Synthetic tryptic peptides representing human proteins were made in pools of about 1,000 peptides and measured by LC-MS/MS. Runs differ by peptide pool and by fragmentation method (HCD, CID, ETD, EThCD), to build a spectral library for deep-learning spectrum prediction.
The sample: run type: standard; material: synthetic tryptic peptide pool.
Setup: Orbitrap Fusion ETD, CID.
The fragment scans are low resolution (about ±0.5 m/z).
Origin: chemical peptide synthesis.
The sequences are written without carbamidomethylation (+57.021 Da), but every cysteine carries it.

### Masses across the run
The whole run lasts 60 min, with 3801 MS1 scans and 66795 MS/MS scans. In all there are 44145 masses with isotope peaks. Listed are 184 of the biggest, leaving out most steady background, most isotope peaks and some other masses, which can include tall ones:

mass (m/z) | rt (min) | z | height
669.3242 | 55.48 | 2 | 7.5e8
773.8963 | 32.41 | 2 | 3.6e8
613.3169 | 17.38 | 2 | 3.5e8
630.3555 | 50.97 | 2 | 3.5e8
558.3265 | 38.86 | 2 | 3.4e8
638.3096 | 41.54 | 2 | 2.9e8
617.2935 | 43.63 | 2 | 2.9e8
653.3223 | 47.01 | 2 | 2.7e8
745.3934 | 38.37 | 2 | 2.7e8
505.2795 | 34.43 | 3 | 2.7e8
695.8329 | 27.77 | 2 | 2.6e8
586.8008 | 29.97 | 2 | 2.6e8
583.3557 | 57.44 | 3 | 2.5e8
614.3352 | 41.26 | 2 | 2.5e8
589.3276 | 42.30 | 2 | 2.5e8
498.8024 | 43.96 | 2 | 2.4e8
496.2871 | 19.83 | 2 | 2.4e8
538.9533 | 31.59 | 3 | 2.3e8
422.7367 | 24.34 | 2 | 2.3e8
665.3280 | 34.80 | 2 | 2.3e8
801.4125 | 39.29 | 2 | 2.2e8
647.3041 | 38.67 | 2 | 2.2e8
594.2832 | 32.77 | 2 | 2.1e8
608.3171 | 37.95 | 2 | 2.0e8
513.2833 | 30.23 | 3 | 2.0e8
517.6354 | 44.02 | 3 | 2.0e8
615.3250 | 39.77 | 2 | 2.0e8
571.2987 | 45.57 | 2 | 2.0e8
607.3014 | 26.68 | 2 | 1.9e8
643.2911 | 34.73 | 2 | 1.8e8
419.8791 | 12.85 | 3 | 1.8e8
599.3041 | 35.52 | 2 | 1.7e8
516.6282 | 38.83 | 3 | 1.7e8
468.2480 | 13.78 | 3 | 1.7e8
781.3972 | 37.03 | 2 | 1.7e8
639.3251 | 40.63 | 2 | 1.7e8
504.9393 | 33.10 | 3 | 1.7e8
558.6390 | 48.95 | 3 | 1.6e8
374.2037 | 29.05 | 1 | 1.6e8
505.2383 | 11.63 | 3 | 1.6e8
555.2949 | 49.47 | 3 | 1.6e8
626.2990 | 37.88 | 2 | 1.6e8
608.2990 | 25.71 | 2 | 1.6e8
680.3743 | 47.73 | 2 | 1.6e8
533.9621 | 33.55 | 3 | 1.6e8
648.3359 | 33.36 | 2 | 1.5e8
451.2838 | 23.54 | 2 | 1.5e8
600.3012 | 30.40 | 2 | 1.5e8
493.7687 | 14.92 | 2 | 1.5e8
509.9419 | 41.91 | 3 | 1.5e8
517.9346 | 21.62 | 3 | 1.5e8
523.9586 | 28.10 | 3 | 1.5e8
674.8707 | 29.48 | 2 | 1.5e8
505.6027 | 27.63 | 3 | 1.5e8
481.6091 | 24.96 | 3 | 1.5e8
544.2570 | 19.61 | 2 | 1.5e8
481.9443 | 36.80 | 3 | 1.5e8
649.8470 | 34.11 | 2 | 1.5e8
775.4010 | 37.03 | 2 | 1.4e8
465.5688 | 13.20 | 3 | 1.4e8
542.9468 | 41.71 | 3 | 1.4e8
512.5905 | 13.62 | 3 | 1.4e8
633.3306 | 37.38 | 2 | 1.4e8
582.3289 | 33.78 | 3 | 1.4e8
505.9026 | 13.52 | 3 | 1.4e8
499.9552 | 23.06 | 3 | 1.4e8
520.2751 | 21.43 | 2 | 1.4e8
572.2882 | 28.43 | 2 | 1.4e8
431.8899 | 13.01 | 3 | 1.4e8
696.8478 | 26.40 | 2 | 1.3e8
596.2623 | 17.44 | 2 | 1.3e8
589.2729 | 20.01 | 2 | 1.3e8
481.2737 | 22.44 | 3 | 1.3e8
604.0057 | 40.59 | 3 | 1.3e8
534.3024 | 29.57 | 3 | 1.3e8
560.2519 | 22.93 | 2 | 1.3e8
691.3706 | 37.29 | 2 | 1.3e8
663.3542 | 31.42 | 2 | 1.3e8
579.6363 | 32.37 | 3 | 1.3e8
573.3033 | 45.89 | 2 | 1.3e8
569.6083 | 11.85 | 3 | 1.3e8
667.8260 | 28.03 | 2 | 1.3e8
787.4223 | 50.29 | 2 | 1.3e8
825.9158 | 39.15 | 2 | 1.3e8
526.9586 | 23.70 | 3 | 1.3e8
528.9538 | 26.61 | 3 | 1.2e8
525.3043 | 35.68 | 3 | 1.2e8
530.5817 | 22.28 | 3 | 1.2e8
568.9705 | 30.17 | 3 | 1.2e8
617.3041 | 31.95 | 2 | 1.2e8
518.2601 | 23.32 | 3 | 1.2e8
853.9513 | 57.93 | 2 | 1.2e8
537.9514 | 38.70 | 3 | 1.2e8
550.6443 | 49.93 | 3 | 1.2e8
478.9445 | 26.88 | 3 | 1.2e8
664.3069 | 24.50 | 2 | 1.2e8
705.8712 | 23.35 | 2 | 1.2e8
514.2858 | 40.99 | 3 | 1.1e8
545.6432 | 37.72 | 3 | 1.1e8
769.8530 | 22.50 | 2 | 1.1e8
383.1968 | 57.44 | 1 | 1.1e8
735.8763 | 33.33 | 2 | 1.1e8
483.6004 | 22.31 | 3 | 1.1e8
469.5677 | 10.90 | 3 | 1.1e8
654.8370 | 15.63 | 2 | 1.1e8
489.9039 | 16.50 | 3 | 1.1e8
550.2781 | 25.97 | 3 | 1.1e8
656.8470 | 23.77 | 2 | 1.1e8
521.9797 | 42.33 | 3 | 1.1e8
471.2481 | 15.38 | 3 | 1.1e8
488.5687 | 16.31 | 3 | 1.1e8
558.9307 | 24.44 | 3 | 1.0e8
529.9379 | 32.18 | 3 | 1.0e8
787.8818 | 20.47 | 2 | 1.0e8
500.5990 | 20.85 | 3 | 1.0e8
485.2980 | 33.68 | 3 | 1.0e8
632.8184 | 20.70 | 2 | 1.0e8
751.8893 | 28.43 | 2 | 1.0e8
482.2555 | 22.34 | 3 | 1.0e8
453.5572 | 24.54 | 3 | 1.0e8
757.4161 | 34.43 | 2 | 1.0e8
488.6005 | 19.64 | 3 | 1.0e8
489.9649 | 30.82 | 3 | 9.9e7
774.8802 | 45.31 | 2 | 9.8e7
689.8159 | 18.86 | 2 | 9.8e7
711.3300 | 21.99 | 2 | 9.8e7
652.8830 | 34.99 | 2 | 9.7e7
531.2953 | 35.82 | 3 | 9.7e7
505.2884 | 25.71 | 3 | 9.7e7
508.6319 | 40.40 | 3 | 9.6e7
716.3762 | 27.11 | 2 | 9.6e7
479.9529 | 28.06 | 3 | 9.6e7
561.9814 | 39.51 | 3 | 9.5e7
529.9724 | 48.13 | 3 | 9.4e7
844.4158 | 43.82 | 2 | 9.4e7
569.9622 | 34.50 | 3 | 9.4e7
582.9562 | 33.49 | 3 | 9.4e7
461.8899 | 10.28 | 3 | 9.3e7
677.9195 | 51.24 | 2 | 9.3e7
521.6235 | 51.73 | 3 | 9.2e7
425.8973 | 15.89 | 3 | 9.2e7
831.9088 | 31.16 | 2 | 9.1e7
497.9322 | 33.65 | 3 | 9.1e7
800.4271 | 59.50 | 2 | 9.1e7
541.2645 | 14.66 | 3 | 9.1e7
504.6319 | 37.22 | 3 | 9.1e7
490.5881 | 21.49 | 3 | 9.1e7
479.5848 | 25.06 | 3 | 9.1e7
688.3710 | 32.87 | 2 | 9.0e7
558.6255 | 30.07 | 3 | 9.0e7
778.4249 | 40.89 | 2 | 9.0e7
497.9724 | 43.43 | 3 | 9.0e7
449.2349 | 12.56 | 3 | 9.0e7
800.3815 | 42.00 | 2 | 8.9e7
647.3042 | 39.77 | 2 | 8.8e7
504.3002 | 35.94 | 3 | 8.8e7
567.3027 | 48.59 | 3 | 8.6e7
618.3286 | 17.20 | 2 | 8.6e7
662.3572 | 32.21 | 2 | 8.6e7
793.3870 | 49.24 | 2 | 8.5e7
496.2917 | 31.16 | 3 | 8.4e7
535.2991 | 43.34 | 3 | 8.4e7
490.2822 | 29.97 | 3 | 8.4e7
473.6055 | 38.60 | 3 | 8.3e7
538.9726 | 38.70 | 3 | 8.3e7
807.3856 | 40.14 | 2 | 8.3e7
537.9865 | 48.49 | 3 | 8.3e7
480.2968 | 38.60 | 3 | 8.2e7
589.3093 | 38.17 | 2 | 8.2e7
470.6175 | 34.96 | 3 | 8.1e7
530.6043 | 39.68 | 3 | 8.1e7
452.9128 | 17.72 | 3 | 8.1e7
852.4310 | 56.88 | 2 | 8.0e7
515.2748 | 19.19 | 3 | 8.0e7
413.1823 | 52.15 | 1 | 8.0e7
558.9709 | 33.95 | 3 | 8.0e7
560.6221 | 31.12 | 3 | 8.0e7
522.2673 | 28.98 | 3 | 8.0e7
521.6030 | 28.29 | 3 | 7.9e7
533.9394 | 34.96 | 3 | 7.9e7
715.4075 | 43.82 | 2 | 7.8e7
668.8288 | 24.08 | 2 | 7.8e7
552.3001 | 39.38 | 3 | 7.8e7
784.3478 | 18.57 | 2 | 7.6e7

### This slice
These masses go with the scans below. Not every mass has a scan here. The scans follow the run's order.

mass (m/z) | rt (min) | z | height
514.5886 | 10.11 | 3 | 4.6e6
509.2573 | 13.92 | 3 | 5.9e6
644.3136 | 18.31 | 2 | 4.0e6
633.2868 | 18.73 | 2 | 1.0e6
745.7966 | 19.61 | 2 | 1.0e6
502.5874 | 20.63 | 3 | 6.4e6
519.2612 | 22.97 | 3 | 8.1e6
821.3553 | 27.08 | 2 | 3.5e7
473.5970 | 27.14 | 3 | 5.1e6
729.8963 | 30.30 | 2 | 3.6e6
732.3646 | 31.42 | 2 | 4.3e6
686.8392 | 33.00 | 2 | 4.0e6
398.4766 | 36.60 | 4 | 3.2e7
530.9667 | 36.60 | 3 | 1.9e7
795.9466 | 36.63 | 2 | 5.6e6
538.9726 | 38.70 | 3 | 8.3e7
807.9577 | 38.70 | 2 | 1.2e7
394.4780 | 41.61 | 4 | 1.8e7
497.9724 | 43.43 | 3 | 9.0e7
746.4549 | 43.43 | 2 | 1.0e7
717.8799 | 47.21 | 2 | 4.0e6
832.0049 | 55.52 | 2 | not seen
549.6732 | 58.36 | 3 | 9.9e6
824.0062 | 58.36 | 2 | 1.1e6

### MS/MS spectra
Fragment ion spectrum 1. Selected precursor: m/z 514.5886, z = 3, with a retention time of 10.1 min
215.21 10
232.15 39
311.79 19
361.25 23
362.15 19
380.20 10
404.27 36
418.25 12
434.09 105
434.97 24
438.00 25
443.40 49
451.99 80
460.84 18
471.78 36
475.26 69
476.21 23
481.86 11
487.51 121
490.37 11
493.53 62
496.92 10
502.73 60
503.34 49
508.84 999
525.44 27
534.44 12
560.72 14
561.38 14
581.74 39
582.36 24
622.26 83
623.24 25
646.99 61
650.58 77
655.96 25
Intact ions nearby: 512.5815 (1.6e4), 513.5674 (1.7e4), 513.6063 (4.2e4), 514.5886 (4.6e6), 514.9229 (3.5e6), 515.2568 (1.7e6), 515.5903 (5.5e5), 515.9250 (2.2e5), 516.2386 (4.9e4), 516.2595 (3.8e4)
Peak identities:
- 232.15: y2
- 404.27: y4
- 475.26: y5
- 622.26: y6
- 361.25: y7++
- 581.74: y11++
- 650.58: y12++
- 434.09: y12+++
- 655.96: b12++
- 451.99: b8-H2O++
- 508.84: precursor-H2O+++
- 476.21: y5 iso1
- 623.24: y6 iso1
Match: EIHKAQNVM(+15.99)AGN(+0.98)GR, 98%

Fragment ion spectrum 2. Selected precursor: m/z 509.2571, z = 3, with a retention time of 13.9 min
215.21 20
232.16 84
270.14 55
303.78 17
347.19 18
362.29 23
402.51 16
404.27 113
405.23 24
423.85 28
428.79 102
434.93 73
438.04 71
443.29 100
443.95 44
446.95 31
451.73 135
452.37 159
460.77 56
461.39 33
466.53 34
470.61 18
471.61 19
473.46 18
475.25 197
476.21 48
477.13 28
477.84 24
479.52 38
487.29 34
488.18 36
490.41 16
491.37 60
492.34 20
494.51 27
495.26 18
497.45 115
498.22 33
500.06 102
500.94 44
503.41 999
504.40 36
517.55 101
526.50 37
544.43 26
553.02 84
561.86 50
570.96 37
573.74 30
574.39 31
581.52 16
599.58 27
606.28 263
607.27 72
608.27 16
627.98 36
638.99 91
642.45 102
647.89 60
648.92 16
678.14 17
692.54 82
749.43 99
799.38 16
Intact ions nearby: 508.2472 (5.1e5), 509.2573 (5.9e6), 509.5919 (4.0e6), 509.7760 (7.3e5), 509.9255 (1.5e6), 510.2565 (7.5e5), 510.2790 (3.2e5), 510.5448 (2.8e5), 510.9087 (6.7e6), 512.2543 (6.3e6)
Against scan 1, the neutral mass is about 15.99 Da lighter. Shared peaks include that scan's y2, y4 and y5. Moved by the same mass, divided by the ion's charge: scan 1's b12++ to 647.89, y6 to 606.28, y12++ to 642.45, y12+++ to 428.79.
Peak identities:
- 232.16: y2
- 404.27: y4
- 475.25: y5
- 606.28: y6
- 642.45: y12++
- 428.79: y12+++
- 526.50: b9++
- 561.86: b10++
- 647.89: b12++
- 362.29: b3-H2O
- 517.55: b9-H2O++
- 553.02: b10-H2O++
- 638.99: b12-H2O++
- 503.41: precursor-H2O+++
- 405.23: y4 iso1
- 476.21: y5 iso1
- 607.27: y6 iso1
Match: EIHKAQNVMAGN(+0.98)GR, 99%

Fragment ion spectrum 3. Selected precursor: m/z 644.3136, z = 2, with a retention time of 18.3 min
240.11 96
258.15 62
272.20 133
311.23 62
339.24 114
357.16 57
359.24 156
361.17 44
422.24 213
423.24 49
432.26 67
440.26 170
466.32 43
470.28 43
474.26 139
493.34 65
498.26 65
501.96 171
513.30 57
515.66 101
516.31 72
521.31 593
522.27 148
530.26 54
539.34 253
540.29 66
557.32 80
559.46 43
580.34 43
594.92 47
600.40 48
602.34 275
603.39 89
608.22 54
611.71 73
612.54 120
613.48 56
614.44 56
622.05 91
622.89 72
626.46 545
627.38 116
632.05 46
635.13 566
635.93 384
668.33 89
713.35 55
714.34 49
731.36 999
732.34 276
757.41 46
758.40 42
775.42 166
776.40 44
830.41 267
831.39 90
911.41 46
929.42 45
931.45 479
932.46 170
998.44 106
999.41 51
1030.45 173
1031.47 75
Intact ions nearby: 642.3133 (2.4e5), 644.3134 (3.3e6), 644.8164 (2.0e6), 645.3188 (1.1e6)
Peak identities:
- 272.20: y2
- 359.24: y3
- 474.26: y4
- 602.34: y5
- 731.36: y6
- 830.41: y7
- 931.45: y8
- 466.32: y8++
- 1030.45: y9
- 258.15: b2
- 357.16: b3
- 557.32: b5
- 929.42: b8
- 713.35: y6-H2O
- 240.11: b2-H2O
- 339.24: b3-H2O
- 440.26: b4-H2O
- 539.34: b5-H2O
- 668.33: b6-H2O
- 911.41: b8-H2O
- 998.44: b9-H2O
- 635.13: precursor-H2O++
- 603.39: y5 iso1
- 732.34: y6 iso1
- 831.39: y7 iso1
- 932.46: y8 iso1
- 1031.47: y9 iso1
Match: EQVTVEQDSPR, 99%

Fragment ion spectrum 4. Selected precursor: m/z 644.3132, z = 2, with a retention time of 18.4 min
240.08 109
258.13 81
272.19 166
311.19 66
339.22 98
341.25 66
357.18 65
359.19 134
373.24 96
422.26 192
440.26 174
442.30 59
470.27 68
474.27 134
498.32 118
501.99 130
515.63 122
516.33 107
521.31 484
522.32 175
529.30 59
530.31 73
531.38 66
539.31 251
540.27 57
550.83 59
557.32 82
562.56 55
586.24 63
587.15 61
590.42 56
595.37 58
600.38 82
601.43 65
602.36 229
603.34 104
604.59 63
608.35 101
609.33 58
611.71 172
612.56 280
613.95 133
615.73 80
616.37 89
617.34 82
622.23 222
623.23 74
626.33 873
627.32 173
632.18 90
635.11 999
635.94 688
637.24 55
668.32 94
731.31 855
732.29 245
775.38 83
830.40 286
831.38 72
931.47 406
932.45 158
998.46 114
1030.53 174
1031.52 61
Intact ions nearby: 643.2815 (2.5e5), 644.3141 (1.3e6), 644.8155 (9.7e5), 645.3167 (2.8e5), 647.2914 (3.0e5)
Same precursor as scan 3 and at about the same time. Shared peaks include scan 3's y2, y3, y4, y5, y6, y7, y8 and y9.
Peak identities:
- 272.19: y2
- 359.19: y3
- 474.27: y4
- 602.36: y5
- 731.31: y6
- 830.40: y7
- 931.47: y8
- 1030.53: y9
- 258.13: b2
- 357.18: b3
- 557.32: b5
- 341.25: y3-H2O
- 240.08: b2-H2O
- 339.22: b3-H2O
- 440.26: b4-H2O
- 539.31: b5-H2O
- 668.32: b6-H2O
- 998.46: b9-H2O
- 529.30: a5
- 635.11: precursor-H2O++
- 603.34: y5 iso1
- 732.29: y6 iso1
- 831.38: y7 iso1
- 932.45: y8 iso1
- 1031.52: y9 iso1
Match: EQVTVEQDSPR, 99%

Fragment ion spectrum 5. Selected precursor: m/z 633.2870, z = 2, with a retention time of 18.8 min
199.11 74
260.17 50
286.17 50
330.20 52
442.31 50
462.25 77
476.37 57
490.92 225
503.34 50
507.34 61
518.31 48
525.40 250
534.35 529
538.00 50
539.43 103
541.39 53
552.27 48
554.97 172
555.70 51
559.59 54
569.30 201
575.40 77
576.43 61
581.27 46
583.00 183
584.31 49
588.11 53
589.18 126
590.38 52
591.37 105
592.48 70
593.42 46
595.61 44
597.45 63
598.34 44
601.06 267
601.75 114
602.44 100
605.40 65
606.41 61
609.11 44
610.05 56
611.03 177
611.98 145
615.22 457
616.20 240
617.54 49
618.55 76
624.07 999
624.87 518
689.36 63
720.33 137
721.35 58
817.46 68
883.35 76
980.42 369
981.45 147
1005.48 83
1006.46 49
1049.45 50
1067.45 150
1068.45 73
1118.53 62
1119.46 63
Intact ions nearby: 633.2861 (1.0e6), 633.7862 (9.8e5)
Peak identities:
- 462.25: y4
- 591.37: y5
- 720.33: y6
- 883.35: y7
- 442.31: y7++
- 980.42: y8
- 490.92: y8++
- 1067.45: y9
- 534.35: y9++
- 583.00: y10++
- 199.11: b2
- 1049.45: y9-H2O
- 525.40: y9-H2O++
- 518.31: a5
- 624.07: precursor-H2O++
- 721.35: y6 iso1
- 981.45: y8 iso1
- 1068.45: y9 iso1
Match: TPSPYEETGER, 99%

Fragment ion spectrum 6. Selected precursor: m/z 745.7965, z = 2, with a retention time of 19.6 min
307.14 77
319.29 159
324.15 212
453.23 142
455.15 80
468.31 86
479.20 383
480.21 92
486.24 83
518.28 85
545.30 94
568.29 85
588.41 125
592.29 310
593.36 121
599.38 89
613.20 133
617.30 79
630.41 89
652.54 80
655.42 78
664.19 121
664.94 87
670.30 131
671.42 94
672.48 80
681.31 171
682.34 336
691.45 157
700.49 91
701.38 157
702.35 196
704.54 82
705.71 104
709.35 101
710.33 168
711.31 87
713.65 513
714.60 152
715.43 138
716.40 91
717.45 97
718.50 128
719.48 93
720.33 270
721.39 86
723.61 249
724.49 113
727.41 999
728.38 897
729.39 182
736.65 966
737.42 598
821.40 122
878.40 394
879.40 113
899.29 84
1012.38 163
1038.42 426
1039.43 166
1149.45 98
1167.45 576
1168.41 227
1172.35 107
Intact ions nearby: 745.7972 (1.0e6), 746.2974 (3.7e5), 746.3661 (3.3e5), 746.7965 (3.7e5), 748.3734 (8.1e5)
Peak identities:
- 319.29: y3
- 479.20: y4
- 592.29: y5
- 720.33: y6
- 821.40: y7
- 878.40: y8
- 1038.42: y9
- 1167.45: y10
- 324.15: b2
- 453.23: b3
- 613.20: b4
- 670.30: b5
- 899.29: b7
- 1012.38: b8
- 1172.35: b9
- 702.35: y6-H2O
- 1149.45: y10-H2O
- 655.42: y11-H2O++
- 307.14: b2-NH3
- 736.65: precursor-H2O++
- 480.21: y4 iso1
- 593.36: y5 iso1
- 721.39: y6 iso1
- 879.40: y8 iso1
- 1039.43: y9 iso1
- 1168.41: y10 iso1
Match: YCECGTQLCGSR, 99%

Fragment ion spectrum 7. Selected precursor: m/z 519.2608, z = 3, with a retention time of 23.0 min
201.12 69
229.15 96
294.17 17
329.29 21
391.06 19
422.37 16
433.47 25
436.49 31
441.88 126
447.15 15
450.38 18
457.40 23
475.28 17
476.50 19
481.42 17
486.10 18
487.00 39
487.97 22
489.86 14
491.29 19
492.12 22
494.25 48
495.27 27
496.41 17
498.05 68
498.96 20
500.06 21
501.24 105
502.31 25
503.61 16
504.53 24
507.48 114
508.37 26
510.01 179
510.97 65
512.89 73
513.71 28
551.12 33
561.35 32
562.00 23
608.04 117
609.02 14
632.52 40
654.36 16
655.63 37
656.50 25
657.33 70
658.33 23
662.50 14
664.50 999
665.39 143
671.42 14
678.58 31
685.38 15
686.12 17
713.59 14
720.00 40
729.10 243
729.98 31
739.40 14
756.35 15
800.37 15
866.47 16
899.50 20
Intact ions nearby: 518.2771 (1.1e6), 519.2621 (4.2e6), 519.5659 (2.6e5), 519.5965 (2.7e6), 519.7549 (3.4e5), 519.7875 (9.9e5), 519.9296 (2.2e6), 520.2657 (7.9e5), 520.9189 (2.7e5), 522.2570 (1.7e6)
Peak identities:
- 494.25: y4
- 657.33: y5
- 329.29: y5++
- 507.48: y8++
- 608.04: y10++
- 664.50: y11++
- 729.10: y12++
- 229.15: b2
- 201.12: a2
- 658.33: y5 iso1
Match: VELNSEKVYAEM(+15.99)K, 99%

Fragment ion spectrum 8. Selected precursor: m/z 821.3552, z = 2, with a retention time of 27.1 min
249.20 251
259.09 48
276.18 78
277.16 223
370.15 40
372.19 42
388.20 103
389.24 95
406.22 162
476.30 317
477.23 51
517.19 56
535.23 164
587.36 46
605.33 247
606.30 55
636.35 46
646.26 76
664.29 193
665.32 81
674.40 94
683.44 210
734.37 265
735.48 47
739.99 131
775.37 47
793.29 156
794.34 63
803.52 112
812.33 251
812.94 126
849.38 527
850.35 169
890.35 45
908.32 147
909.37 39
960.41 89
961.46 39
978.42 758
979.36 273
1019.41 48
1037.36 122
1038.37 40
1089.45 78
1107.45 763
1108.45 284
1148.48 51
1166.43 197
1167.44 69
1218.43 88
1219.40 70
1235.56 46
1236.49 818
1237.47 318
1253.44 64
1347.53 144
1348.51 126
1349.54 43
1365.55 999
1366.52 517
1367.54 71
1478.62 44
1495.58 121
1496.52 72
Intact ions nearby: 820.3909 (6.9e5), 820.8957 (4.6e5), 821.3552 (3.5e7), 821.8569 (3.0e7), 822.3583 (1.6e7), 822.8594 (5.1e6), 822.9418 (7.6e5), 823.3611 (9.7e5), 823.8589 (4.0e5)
Peak identities:
- 276.18: y2
- 389.24: y3
- 476.30: y4
- 605.33: y5
- 734.37: y6
- 849.38: y7
- 978.42: y8
- 1107.45: y9
- 1236.49: y10
- 1365.55: y11
- 683.44: y11++
- 1478.62: y12
- 739.99: y12++
- 277.16: b2
- 406.22: b3
- 535.23: b4
- 664.29: b5
- 793.29: b6
- 908.32: b7
- 1037.36: b8
- 1166.43: b9
- 1253.44: b10
- 1495.58: b12
- 372.19: y3-NH3
- 587.36: y5-H2O
- 960.41: y8-H2O
- 1089.45: y9-H2O
- 1218.43: y10-H2O
- 1347.53: y11-H2O
- 674.40: y11-H2O++
- 388.20: b3-H2O
- 517.19: b4-H2O
- 646.26: b5-H2O
- 775.37: b6-H2O
- 890.35: b7-H2O
- 1019.41: b8-H2O
- 1148.48: b9-H2O
- 1235.56: b10-H2O
- 249.20: a2
- 636.35: a5
- 812.33: precursor-H2O++
- 477.23: y4 iso1
- 606.30: y5 iso1
- 665.32: b5 iso1
- 735.48: y6 iso1
- 794.34: b6 iso1
- 850.35: y7 iso1
- 909.37: b7 iso1
- 979.36: y8 iso1
- 1038.37: b8 iso1
- 1108.45: y9 iso1
- 1167.44: b9 iso1
- 1237.47: y10 iso1
- 1496.52: b12 iso1
Match: YLEEEEDEESLEK, 99%

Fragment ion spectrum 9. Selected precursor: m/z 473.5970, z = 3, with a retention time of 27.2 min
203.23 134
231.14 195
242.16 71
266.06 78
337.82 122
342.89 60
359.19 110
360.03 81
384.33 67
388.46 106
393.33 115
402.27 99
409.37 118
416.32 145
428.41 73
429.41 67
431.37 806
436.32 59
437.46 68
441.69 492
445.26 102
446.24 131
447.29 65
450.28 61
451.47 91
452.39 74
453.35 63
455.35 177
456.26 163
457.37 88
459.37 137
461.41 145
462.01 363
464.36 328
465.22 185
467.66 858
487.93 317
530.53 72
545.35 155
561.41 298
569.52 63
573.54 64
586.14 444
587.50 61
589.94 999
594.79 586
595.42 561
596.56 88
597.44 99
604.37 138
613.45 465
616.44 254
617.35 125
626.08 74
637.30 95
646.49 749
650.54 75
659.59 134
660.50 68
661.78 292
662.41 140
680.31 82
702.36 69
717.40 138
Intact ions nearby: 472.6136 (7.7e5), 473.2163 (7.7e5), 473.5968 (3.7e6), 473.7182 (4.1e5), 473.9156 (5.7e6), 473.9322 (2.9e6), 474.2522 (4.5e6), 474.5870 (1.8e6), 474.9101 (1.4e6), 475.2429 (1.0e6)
Peak identities:
- 416.32: y4
- 545.35: y5
- 616.44: y6
- 717.40: y7
- 594.79: y11++
- 659.59: y12++
- 231.14: b2
- 702.36: b6
- 402.27: b7++
- 587.50: b11++
- 393.33: b7-H2O++
- 359.19: y7++ or y3
- 467.66: precursor-H2O+++
- 617.35: y6 iso1
Match: TEEKTLTAEGLVK, 99%

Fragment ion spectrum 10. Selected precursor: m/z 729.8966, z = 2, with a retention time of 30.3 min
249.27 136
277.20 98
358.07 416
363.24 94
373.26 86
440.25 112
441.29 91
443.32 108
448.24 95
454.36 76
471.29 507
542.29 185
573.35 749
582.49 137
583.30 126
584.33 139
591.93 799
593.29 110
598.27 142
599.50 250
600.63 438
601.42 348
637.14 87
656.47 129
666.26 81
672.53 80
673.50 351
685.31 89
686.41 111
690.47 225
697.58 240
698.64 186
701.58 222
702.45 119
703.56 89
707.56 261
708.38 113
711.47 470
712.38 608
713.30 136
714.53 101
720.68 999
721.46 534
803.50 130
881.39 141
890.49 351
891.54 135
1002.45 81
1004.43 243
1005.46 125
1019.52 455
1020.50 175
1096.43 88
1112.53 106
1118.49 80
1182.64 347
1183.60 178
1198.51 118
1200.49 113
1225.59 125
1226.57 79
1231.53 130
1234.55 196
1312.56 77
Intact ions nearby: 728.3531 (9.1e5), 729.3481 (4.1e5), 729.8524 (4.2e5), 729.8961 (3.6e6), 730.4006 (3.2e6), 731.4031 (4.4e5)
Peak identities:
- 448.24: y4
- 690.47: y6
- 803.50: y7
- 890.49: y8
- 1019.52: y9
- 1182.64: y10
- 591.93: y10++
- 673.50: y11++
- 277.20: b2
- 440.25: b3
- 656.47: b5
- 1112.53: b9
- 1225.59: b10
- 1312.56: b11
- 1002.45: y9-NH3
- 249.27: a2
- 720.68: precursor-H2O++
- 891.54: y8 iso1
- 1020.50: y9 iso1
- 1183.60: y10 iso1
- 1226.57: b10 iso1
Match: LYYESLNKTLSK, 99%

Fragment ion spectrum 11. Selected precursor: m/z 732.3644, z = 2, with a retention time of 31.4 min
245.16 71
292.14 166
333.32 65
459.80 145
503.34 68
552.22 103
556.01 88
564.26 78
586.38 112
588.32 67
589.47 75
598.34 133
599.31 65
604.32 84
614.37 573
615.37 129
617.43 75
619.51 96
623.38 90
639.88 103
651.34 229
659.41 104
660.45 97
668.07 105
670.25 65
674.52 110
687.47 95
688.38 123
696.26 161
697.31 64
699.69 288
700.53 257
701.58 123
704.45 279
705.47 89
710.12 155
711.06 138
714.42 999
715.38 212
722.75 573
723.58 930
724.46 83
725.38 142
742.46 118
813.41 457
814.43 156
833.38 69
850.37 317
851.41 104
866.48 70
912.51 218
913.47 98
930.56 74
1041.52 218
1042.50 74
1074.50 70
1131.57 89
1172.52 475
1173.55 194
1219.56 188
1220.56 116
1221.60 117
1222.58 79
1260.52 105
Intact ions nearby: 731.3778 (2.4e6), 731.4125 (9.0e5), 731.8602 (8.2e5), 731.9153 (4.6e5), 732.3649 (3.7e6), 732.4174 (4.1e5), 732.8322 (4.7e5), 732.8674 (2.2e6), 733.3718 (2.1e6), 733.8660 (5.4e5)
Peak identities:
- 333.32: y3
- 614.37: y6
- 742.46: y7
- 813.41: y8
- 912.51: y9
- 1041.52: y10
- 1172.52: y11
- 292.14: b2
- 552.22: b4
- 651.34: b5
- 850.37: b7
- 1131.57: b10
- 1260.52: b11
- 725.38: y7-NH3
- 833.38: b7-NH3
- 623.38: a5
- 723.58: precursor-H2O++
- 615.37: y6 iso1
- 814.43: y8 iso1
- 851.41: b7 iso1
- 913.47: y9 iso1
- 1042.50: y10 iso1
- 1173.55: y11 iso1
Match: YQMEVAQPALEGK, 99%

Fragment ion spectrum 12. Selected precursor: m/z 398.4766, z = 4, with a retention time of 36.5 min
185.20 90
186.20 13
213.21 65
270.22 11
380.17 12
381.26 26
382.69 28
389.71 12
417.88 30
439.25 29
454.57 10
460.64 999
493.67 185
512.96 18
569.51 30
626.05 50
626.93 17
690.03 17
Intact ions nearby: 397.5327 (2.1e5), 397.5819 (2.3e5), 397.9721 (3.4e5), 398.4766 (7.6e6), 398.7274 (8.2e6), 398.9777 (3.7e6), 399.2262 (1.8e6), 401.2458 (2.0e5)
Peak identities:
- 626.05: y10++
- 460.64: y12+++
- 493.67: y13+++
- 213.21: b2
- 185.20: a2
Match: IVGALLHFGNM(+15.99)KFK, 98%

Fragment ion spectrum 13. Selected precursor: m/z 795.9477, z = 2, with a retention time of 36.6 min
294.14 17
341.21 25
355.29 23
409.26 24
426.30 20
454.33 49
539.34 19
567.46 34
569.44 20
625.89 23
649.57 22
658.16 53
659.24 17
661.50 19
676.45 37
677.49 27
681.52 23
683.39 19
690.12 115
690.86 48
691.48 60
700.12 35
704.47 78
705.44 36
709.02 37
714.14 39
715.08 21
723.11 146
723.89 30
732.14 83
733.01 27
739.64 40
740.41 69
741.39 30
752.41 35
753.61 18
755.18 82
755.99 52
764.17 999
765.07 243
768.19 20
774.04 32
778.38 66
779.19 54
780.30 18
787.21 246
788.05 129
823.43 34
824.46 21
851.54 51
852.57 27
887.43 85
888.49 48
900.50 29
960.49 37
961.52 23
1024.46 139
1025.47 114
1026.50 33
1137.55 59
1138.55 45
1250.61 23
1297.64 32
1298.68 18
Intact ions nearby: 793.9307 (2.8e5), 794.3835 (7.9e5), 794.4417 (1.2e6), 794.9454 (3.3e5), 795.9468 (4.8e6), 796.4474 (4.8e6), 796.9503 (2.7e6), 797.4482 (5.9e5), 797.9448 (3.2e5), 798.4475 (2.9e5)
Peak identities:
- 294.14: y2
- 683.39: y5
- 740.41: y6
- 887.43: y7
- 1024.46: y8
- 1137.55: y9
- 1250.61: y10
- 625.89: y10++
- 690.12: y12++
- 341.21: b4
- 454.33: b5
- 567.46: b6
- 704.47: b7
- 851.54: b8
- 1297.64: b12
- 723.11: b13++
- 426.30: a5
- 676.45: a7
- 787.21: precursor-H2O++
- 705.44: b7 iso1
- 741.39: y6 iso1
- 852.57: b8 iso1
- 888.49: y7 iso1
- 1025.47: y8 iso1
- 1138.55: y9 iso1
- 1298.68: b12 iso1
Match: IVGALLHFGNM(+15.99)KFK, 99%

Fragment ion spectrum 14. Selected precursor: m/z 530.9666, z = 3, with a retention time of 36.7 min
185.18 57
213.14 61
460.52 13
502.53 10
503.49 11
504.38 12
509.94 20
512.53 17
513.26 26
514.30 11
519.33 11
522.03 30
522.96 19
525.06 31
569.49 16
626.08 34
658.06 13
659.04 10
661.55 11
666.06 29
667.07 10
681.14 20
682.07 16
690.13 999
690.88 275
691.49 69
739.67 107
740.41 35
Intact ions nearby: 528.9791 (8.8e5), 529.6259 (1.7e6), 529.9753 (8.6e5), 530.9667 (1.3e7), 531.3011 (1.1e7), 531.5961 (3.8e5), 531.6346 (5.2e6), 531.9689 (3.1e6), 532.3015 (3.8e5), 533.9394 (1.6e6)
The same neutral mass as scan 13, at another charge and at about the same time. Shared peaks include that scan's y6, y10++ and y12++.
Peak identities:
- 740.41: y6
- 626.08: y10++
- 690.13: y12++
- 739.67: y13++
- 213.14: b2
- 185.18: a2
- 525.06: precursor-H2O+++
Match: IVGALLHFGNM(+15.99)KFK, 99%

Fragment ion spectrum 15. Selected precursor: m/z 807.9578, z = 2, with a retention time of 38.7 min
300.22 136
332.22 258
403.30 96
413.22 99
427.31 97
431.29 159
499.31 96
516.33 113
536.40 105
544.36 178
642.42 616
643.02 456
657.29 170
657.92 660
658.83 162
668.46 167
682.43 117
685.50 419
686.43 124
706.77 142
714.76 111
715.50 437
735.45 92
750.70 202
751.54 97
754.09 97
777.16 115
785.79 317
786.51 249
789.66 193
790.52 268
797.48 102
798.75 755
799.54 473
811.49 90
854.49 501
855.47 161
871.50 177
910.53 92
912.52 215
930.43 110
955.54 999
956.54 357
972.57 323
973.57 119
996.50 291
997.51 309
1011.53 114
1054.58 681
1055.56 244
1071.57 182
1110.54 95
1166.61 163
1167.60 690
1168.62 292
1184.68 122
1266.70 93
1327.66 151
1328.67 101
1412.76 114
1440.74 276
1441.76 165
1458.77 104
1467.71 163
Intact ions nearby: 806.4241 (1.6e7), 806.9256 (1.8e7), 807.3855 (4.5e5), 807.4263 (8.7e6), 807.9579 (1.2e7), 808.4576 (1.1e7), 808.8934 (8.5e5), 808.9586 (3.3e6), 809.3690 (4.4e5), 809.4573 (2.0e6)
Peak identities:
- 685.50: y5
- 871.50: y7
- 972.57: y8
- 1071.57: y9
- 536.40: y9++
- 1184.68: y10
- 642.42: y11++
- 1412.76: y12
- 332.22: b3
- 431.29: b4
- 544.36: b5
- 930.43: b9
- 1327.66: b12
- 1440.74: b13
- 668.46: y5-NH3
- 797.48: y6-NH3
- 1266.70: y11-NH3
- 413.22: b4-H2O
- 912.52: b9-H2O
- 403.30: a4
- 516.33: a5
- 427.31: y3-NH3 or y7-H2O++
- 798.75: precursor-H2O++
- 686.43: y5 iso1
- 973.57: y8 iso1
- 1328.67: b12 iso1
- 1441.76: b13 iso1
Match: MAEVLVTGEQLRLR, 99%

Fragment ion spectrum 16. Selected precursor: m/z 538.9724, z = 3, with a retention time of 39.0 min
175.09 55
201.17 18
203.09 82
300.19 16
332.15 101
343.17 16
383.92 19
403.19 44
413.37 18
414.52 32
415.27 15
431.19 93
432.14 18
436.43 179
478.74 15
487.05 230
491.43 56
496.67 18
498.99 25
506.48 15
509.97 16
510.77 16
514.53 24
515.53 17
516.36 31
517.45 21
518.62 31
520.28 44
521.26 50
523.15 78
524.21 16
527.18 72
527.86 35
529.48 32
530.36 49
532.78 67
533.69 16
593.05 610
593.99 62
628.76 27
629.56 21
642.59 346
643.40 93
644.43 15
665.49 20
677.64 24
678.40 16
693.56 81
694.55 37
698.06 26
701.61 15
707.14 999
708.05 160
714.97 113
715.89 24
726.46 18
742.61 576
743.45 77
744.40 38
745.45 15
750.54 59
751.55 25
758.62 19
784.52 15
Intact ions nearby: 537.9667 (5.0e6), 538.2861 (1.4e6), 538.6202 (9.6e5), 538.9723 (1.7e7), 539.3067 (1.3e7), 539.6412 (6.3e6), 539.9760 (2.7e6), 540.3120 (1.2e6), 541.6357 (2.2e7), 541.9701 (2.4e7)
The same neutral mass as scan 15, in a different charge state and at about the same time. Recurring here: that scan's b3, b4 and y11++.
Peak identities:
- 436.43: y7++
- 487.05: y8++
- 593.05: y10++
- 642.59: y11++
- 707.14: y12++
- 742.61: y13++
- 203.09: b2
- 332.15: b3
- 431.19: b4
- 403.19: a4
- 432.14: b4 iso1
Match: MAEVLVTGEQLRLR, 99%

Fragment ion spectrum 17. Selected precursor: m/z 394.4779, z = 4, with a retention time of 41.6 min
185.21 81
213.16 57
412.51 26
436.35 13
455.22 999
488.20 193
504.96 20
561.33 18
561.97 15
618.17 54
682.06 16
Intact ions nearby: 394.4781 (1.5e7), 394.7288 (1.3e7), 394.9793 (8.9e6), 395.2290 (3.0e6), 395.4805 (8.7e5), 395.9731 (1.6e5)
Compared with scan 12, this peptide measures about 15.99 Da lighter. The peaks in common include scan 12's b2. Shifted by that mass, divided by the ion's charge: that scan's y10++ to 618.17, y13+++ to 488.20.
Peak identities:
- 618.17: y10++
- 412.51: y10+++
- 488.20: y13+++
- 213.16: b2
- 185.21: a2
- 455.22: b9++ or y12+++
Match: IVGALLHFGNMKFK, 99%

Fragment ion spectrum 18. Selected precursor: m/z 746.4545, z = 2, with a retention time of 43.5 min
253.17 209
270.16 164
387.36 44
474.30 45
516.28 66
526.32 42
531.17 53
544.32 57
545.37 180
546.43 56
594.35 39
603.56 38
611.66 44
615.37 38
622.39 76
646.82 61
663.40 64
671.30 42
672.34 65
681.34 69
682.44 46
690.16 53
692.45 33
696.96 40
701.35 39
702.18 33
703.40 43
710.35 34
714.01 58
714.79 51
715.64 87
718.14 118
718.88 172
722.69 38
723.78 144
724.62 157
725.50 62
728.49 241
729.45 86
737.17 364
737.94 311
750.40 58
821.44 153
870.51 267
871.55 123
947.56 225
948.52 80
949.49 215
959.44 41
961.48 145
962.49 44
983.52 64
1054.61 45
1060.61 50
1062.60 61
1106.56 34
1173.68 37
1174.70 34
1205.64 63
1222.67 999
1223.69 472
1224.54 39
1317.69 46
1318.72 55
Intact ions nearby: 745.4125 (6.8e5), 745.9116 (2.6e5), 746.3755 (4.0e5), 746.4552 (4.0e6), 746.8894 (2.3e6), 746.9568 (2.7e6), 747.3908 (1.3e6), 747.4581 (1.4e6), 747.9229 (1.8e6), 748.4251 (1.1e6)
Peak identities:
- 545.37: y5
- 387.36: y7++
- 870.51: y8
- 983.52: y9
- 1054.61: y10
- 1222.67: y12
- 270.16: b2
- 622.39: b6
- 947.56: b9
- 1060.61: b10
- 1173.68: b11
- 1317.69: b13
- 1205.64: y12-NH3
- 253.17: b2-NH3
- 701.35: b7-H2O
- 594.35: a6
- 737.17: precursor-H2O++
- 546.43: y5 iso1
- 871.55: y8 iso1
- 948.52: b9 iso1
- 1174.70: b11 iso1
- 1223.69: y12 iso1
Match: LRPAALPVELLGSR, 99%

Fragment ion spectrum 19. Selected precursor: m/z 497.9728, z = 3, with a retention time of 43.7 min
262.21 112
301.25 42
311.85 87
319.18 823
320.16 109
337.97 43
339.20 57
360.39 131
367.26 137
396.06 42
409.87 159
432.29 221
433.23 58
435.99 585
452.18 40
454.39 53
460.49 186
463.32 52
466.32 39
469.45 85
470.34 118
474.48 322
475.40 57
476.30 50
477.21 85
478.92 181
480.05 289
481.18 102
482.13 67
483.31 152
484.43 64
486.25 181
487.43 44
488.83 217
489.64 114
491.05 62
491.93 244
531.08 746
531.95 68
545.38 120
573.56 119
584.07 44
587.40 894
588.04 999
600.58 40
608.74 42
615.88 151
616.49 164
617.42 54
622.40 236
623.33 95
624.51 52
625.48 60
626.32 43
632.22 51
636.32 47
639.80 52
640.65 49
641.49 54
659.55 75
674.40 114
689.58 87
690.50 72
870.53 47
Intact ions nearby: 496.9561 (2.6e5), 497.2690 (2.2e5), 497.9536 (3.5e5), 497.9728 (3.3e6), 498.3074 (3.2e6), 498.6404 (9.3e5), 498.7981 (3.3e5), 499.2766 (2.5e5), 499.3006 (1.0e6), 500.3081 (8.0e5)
The same neutral mass as scan 18, in a different charge state and at about the same time. Shared peaks include scan 18's b6, y5 and y8.
Peak identities:
- 262.21: y2
- 319.18: y3
- 432.29: y4
- 545.38: y5
- 674.40: y6
- 870.53: y8
- 435.99: y8++
- 460.49: y13+++
- 367.26: b3
- 622.40: b6
- 311.85: b6++
- 360.39: b7++
- 409.87: b8++
- 474.48: b9++
- 531.08: b10++
- 587.40: b11++
- 615.88: b12++
- 659.55: b13++
- 301.25: y3-H2O
- 483.31: y9-H2O++
- 339.20: a3
- 433.23: y4 iso1
- 623.33: b6 iso1
Match: LRPAALPVELLGSR, 99%

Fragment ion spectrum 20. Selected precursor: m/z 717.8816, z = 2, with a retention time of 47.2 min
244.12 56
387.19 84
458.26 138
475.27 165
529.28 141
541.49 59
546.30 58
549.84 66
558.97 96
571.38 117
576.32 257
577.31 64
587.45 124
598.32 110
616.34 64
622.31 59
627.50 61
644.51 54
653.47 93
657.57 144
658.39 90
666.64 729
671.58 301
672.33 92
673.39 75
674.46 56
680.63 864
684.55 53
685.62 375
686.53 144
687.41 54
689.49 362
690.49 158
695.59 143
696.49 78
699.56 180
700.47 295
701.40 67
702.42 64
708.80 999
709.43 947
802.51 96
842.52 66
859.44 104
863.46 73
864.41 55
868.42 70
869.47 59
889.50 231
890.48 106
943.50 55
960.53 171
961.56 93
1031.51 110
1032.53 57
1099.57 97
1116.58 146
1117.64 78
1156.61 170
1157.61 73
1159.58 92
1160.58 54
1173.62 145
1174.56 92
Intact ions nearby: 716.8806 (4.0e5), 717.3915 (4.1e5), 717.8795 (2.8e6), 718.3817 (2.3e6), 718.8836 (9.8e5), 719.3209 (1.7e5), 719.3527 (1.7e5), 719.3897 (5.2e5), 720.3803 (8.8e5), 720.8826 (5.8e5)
Peak identities:
- 576.32: y5
- 689.49: y6
- 802.51: y7
- 889.50: y8
- 1031.51: y10
- 1159.58: y11
- 546.30: b5
- 859.44: b8
- 1116.58: b10
- 558.97: b10++
- 1173.62: b11
- 587.45: b11++
- 680.63: b12++
- 244.12: y2-H2O
- 387.19: b3-NH3
- 529.28: b5-NH3
- 616.34: b6-NH3
- 842.52: b8-NH3
- 1099.57: b10-NH3
- 1156.61: b11-NH3
- 458.26: b4-NH3 or y4-NH3
- 475.27: y4 or b4
- 960.53: y9 or b9
- 708.80: precursor-H2O++
- 577.31: y5 iso1
- 690.49: y6 iso1
- 890.48: y8 iso1
- 1032.53: y10 iso1
- 1117.64: b10 iso1
- 1157.61: b11-NH3 iso1
- 1160.58: y11 iso1
- 1174.56: b11 iso1
Match: QFQAASLLTRGWG, 99%

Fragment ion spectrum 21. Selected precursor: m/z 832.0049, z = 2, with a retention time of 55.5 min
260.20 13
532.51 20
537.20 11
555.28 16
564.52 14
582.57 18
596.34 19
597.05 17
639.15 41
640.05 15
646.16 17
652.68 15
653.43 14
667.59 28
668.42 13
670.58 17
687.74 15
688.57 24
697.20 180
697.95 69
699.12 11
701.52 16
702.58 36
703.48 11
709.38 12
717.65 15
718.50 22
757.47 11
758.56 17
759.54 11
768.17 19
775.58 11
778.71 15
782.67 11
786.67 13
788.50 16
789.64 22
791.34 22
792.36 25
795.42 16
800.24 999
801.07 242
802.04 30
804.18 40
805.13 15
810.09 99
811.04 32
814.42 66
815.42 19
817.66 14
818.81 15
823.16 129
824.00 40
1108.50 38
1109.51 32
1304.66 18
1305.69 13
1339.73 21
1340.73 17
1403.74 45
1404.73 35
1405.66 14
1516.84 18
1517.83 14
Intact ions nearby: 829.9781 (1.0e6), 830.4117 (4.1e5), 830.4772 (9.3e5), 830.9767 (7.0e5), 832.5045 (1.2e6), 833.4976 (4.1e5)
Peak identities:
- 791.34: y6
- 1403.74: b12
- 823.16: precursor-H2O++
- 1404.73: b12 iso1
Match: IM(+15.99)ASLNLLRYLVIK, 90%

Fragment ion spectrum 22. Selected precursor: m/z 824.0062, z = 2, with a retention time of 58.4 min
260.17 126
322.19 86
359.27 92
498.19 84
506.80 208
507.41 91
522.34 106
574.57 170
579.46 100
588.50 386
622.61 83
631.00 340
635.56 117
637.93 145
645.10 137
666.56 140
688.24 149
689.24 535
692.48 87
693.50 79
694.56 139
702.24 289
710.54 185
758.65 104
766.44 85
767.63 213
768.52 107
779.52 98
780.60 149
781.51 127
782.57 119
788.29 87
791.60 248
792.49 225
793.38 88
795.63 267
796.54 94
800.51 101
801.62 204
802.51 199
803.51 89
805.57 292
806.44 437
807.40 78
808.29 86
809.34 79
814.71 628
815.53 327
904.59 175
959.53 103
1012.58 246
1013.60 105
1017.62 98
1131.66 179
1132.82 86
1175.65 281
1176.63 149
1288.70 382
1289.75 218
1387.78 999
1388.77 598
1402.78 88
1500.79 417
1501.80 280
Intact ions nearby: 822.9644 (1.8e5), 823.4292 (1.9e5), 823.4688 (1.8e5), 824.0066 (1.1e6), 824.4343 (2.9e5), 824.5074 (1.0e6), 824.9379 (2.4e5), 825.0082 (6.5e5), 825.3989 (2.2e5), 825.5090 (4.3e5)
Peak identities:
- 260.17: y2
- 359.27: y3
- 791.60: y6
- 904.59: y7
- 1017.62: y8
- 1131.66: y9
- 666.56: y11++
- 1402.78: y12
- 767.63: y13++
- 1012.58: b9
- 506.80: b9++
- 1175.65: b10
- 588.50: b10++
- 1288.70: b11
- 1387.78: b12
- 694.56: b12++
- 1500.79: b13
- 498.19: b5-H2O
- 814.71: precursor-H2O++
- 1013.60: b9 iso1
- 1132.82: y9 iso1
- 1176.63: b10 iso1
- 1289.75: b11 iso1
- 1388.77: b12 iso1
- 1501.80: b13 iso1
Match: IMASLNLLRYLVIK, 99%

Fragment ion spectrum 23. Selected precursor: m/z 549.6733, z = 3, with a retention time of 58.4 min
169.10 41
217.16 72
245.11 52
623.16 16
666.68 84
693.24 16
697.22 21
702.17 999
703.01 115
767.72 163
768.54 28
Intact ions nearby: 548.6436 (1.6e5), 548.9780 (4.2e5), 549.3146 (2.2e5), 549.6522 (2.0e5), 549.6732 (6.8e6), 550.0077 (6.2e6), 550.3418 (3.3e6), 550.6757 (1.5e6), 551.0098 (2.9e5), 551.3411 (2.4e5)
Peak identities:
- 666.68: y11++
- 702.17: y12++
- 767.72: y13++
- 245.11: b2
- 217.16: a2
Match: IMASLNLLRYLVIK, 90%

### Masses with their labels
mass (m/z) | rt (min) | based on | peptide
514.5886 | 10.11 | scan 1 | EIHKAQNVM(+15.99)AGN(+0.98)GR
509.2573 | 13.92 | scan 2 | EIHKAQNVMAGN(+0.98)GR
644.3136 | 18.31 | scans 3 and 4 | EQVTVEQDSPR
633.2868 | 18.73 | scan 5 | TPSPYEETGER
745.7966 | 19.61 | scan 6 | YCECGTQLCGSR
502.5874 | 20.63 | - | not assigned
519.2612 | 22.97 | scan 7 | VELNSEKVYAEM(+15.99)K
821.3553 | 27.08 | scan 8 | YLEEEEDEESLEK
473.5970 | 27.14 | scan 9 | TEEKTLTAEGLVK
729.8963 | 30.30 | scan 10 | LYYESLNKTLSK
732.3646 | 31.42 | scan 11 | YQMEVAQPALEGK
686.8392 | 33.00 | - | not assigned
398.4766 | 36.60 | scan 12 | IVGALLHFGNM(+15.99)KFK
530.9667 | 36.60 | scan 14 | IVGALLHFGNM(+15.99)KFK
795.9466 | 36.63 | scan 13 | IVGALLHFGNM(+15.99)KFK
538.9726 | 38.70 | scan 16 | MAEVLVTGEQLRLR
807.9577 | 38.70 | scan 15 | MAEVLVTGEQLRLR
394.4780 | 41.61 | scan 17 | IVGALLHFGNMKFK
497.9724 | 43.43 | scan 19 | LRPAALPVELLGSR
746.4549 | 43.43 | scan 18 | LRPAALPVELLGSR
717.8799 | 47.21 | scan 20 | QFQAASLLTRGWG
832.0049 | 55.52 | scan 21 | IM(+15.99)ASLNLLRYLVIK
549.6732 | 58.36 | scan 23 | IMASLNLLRYLVIK
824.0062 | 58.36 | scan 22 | IMASLNLLRYLVIK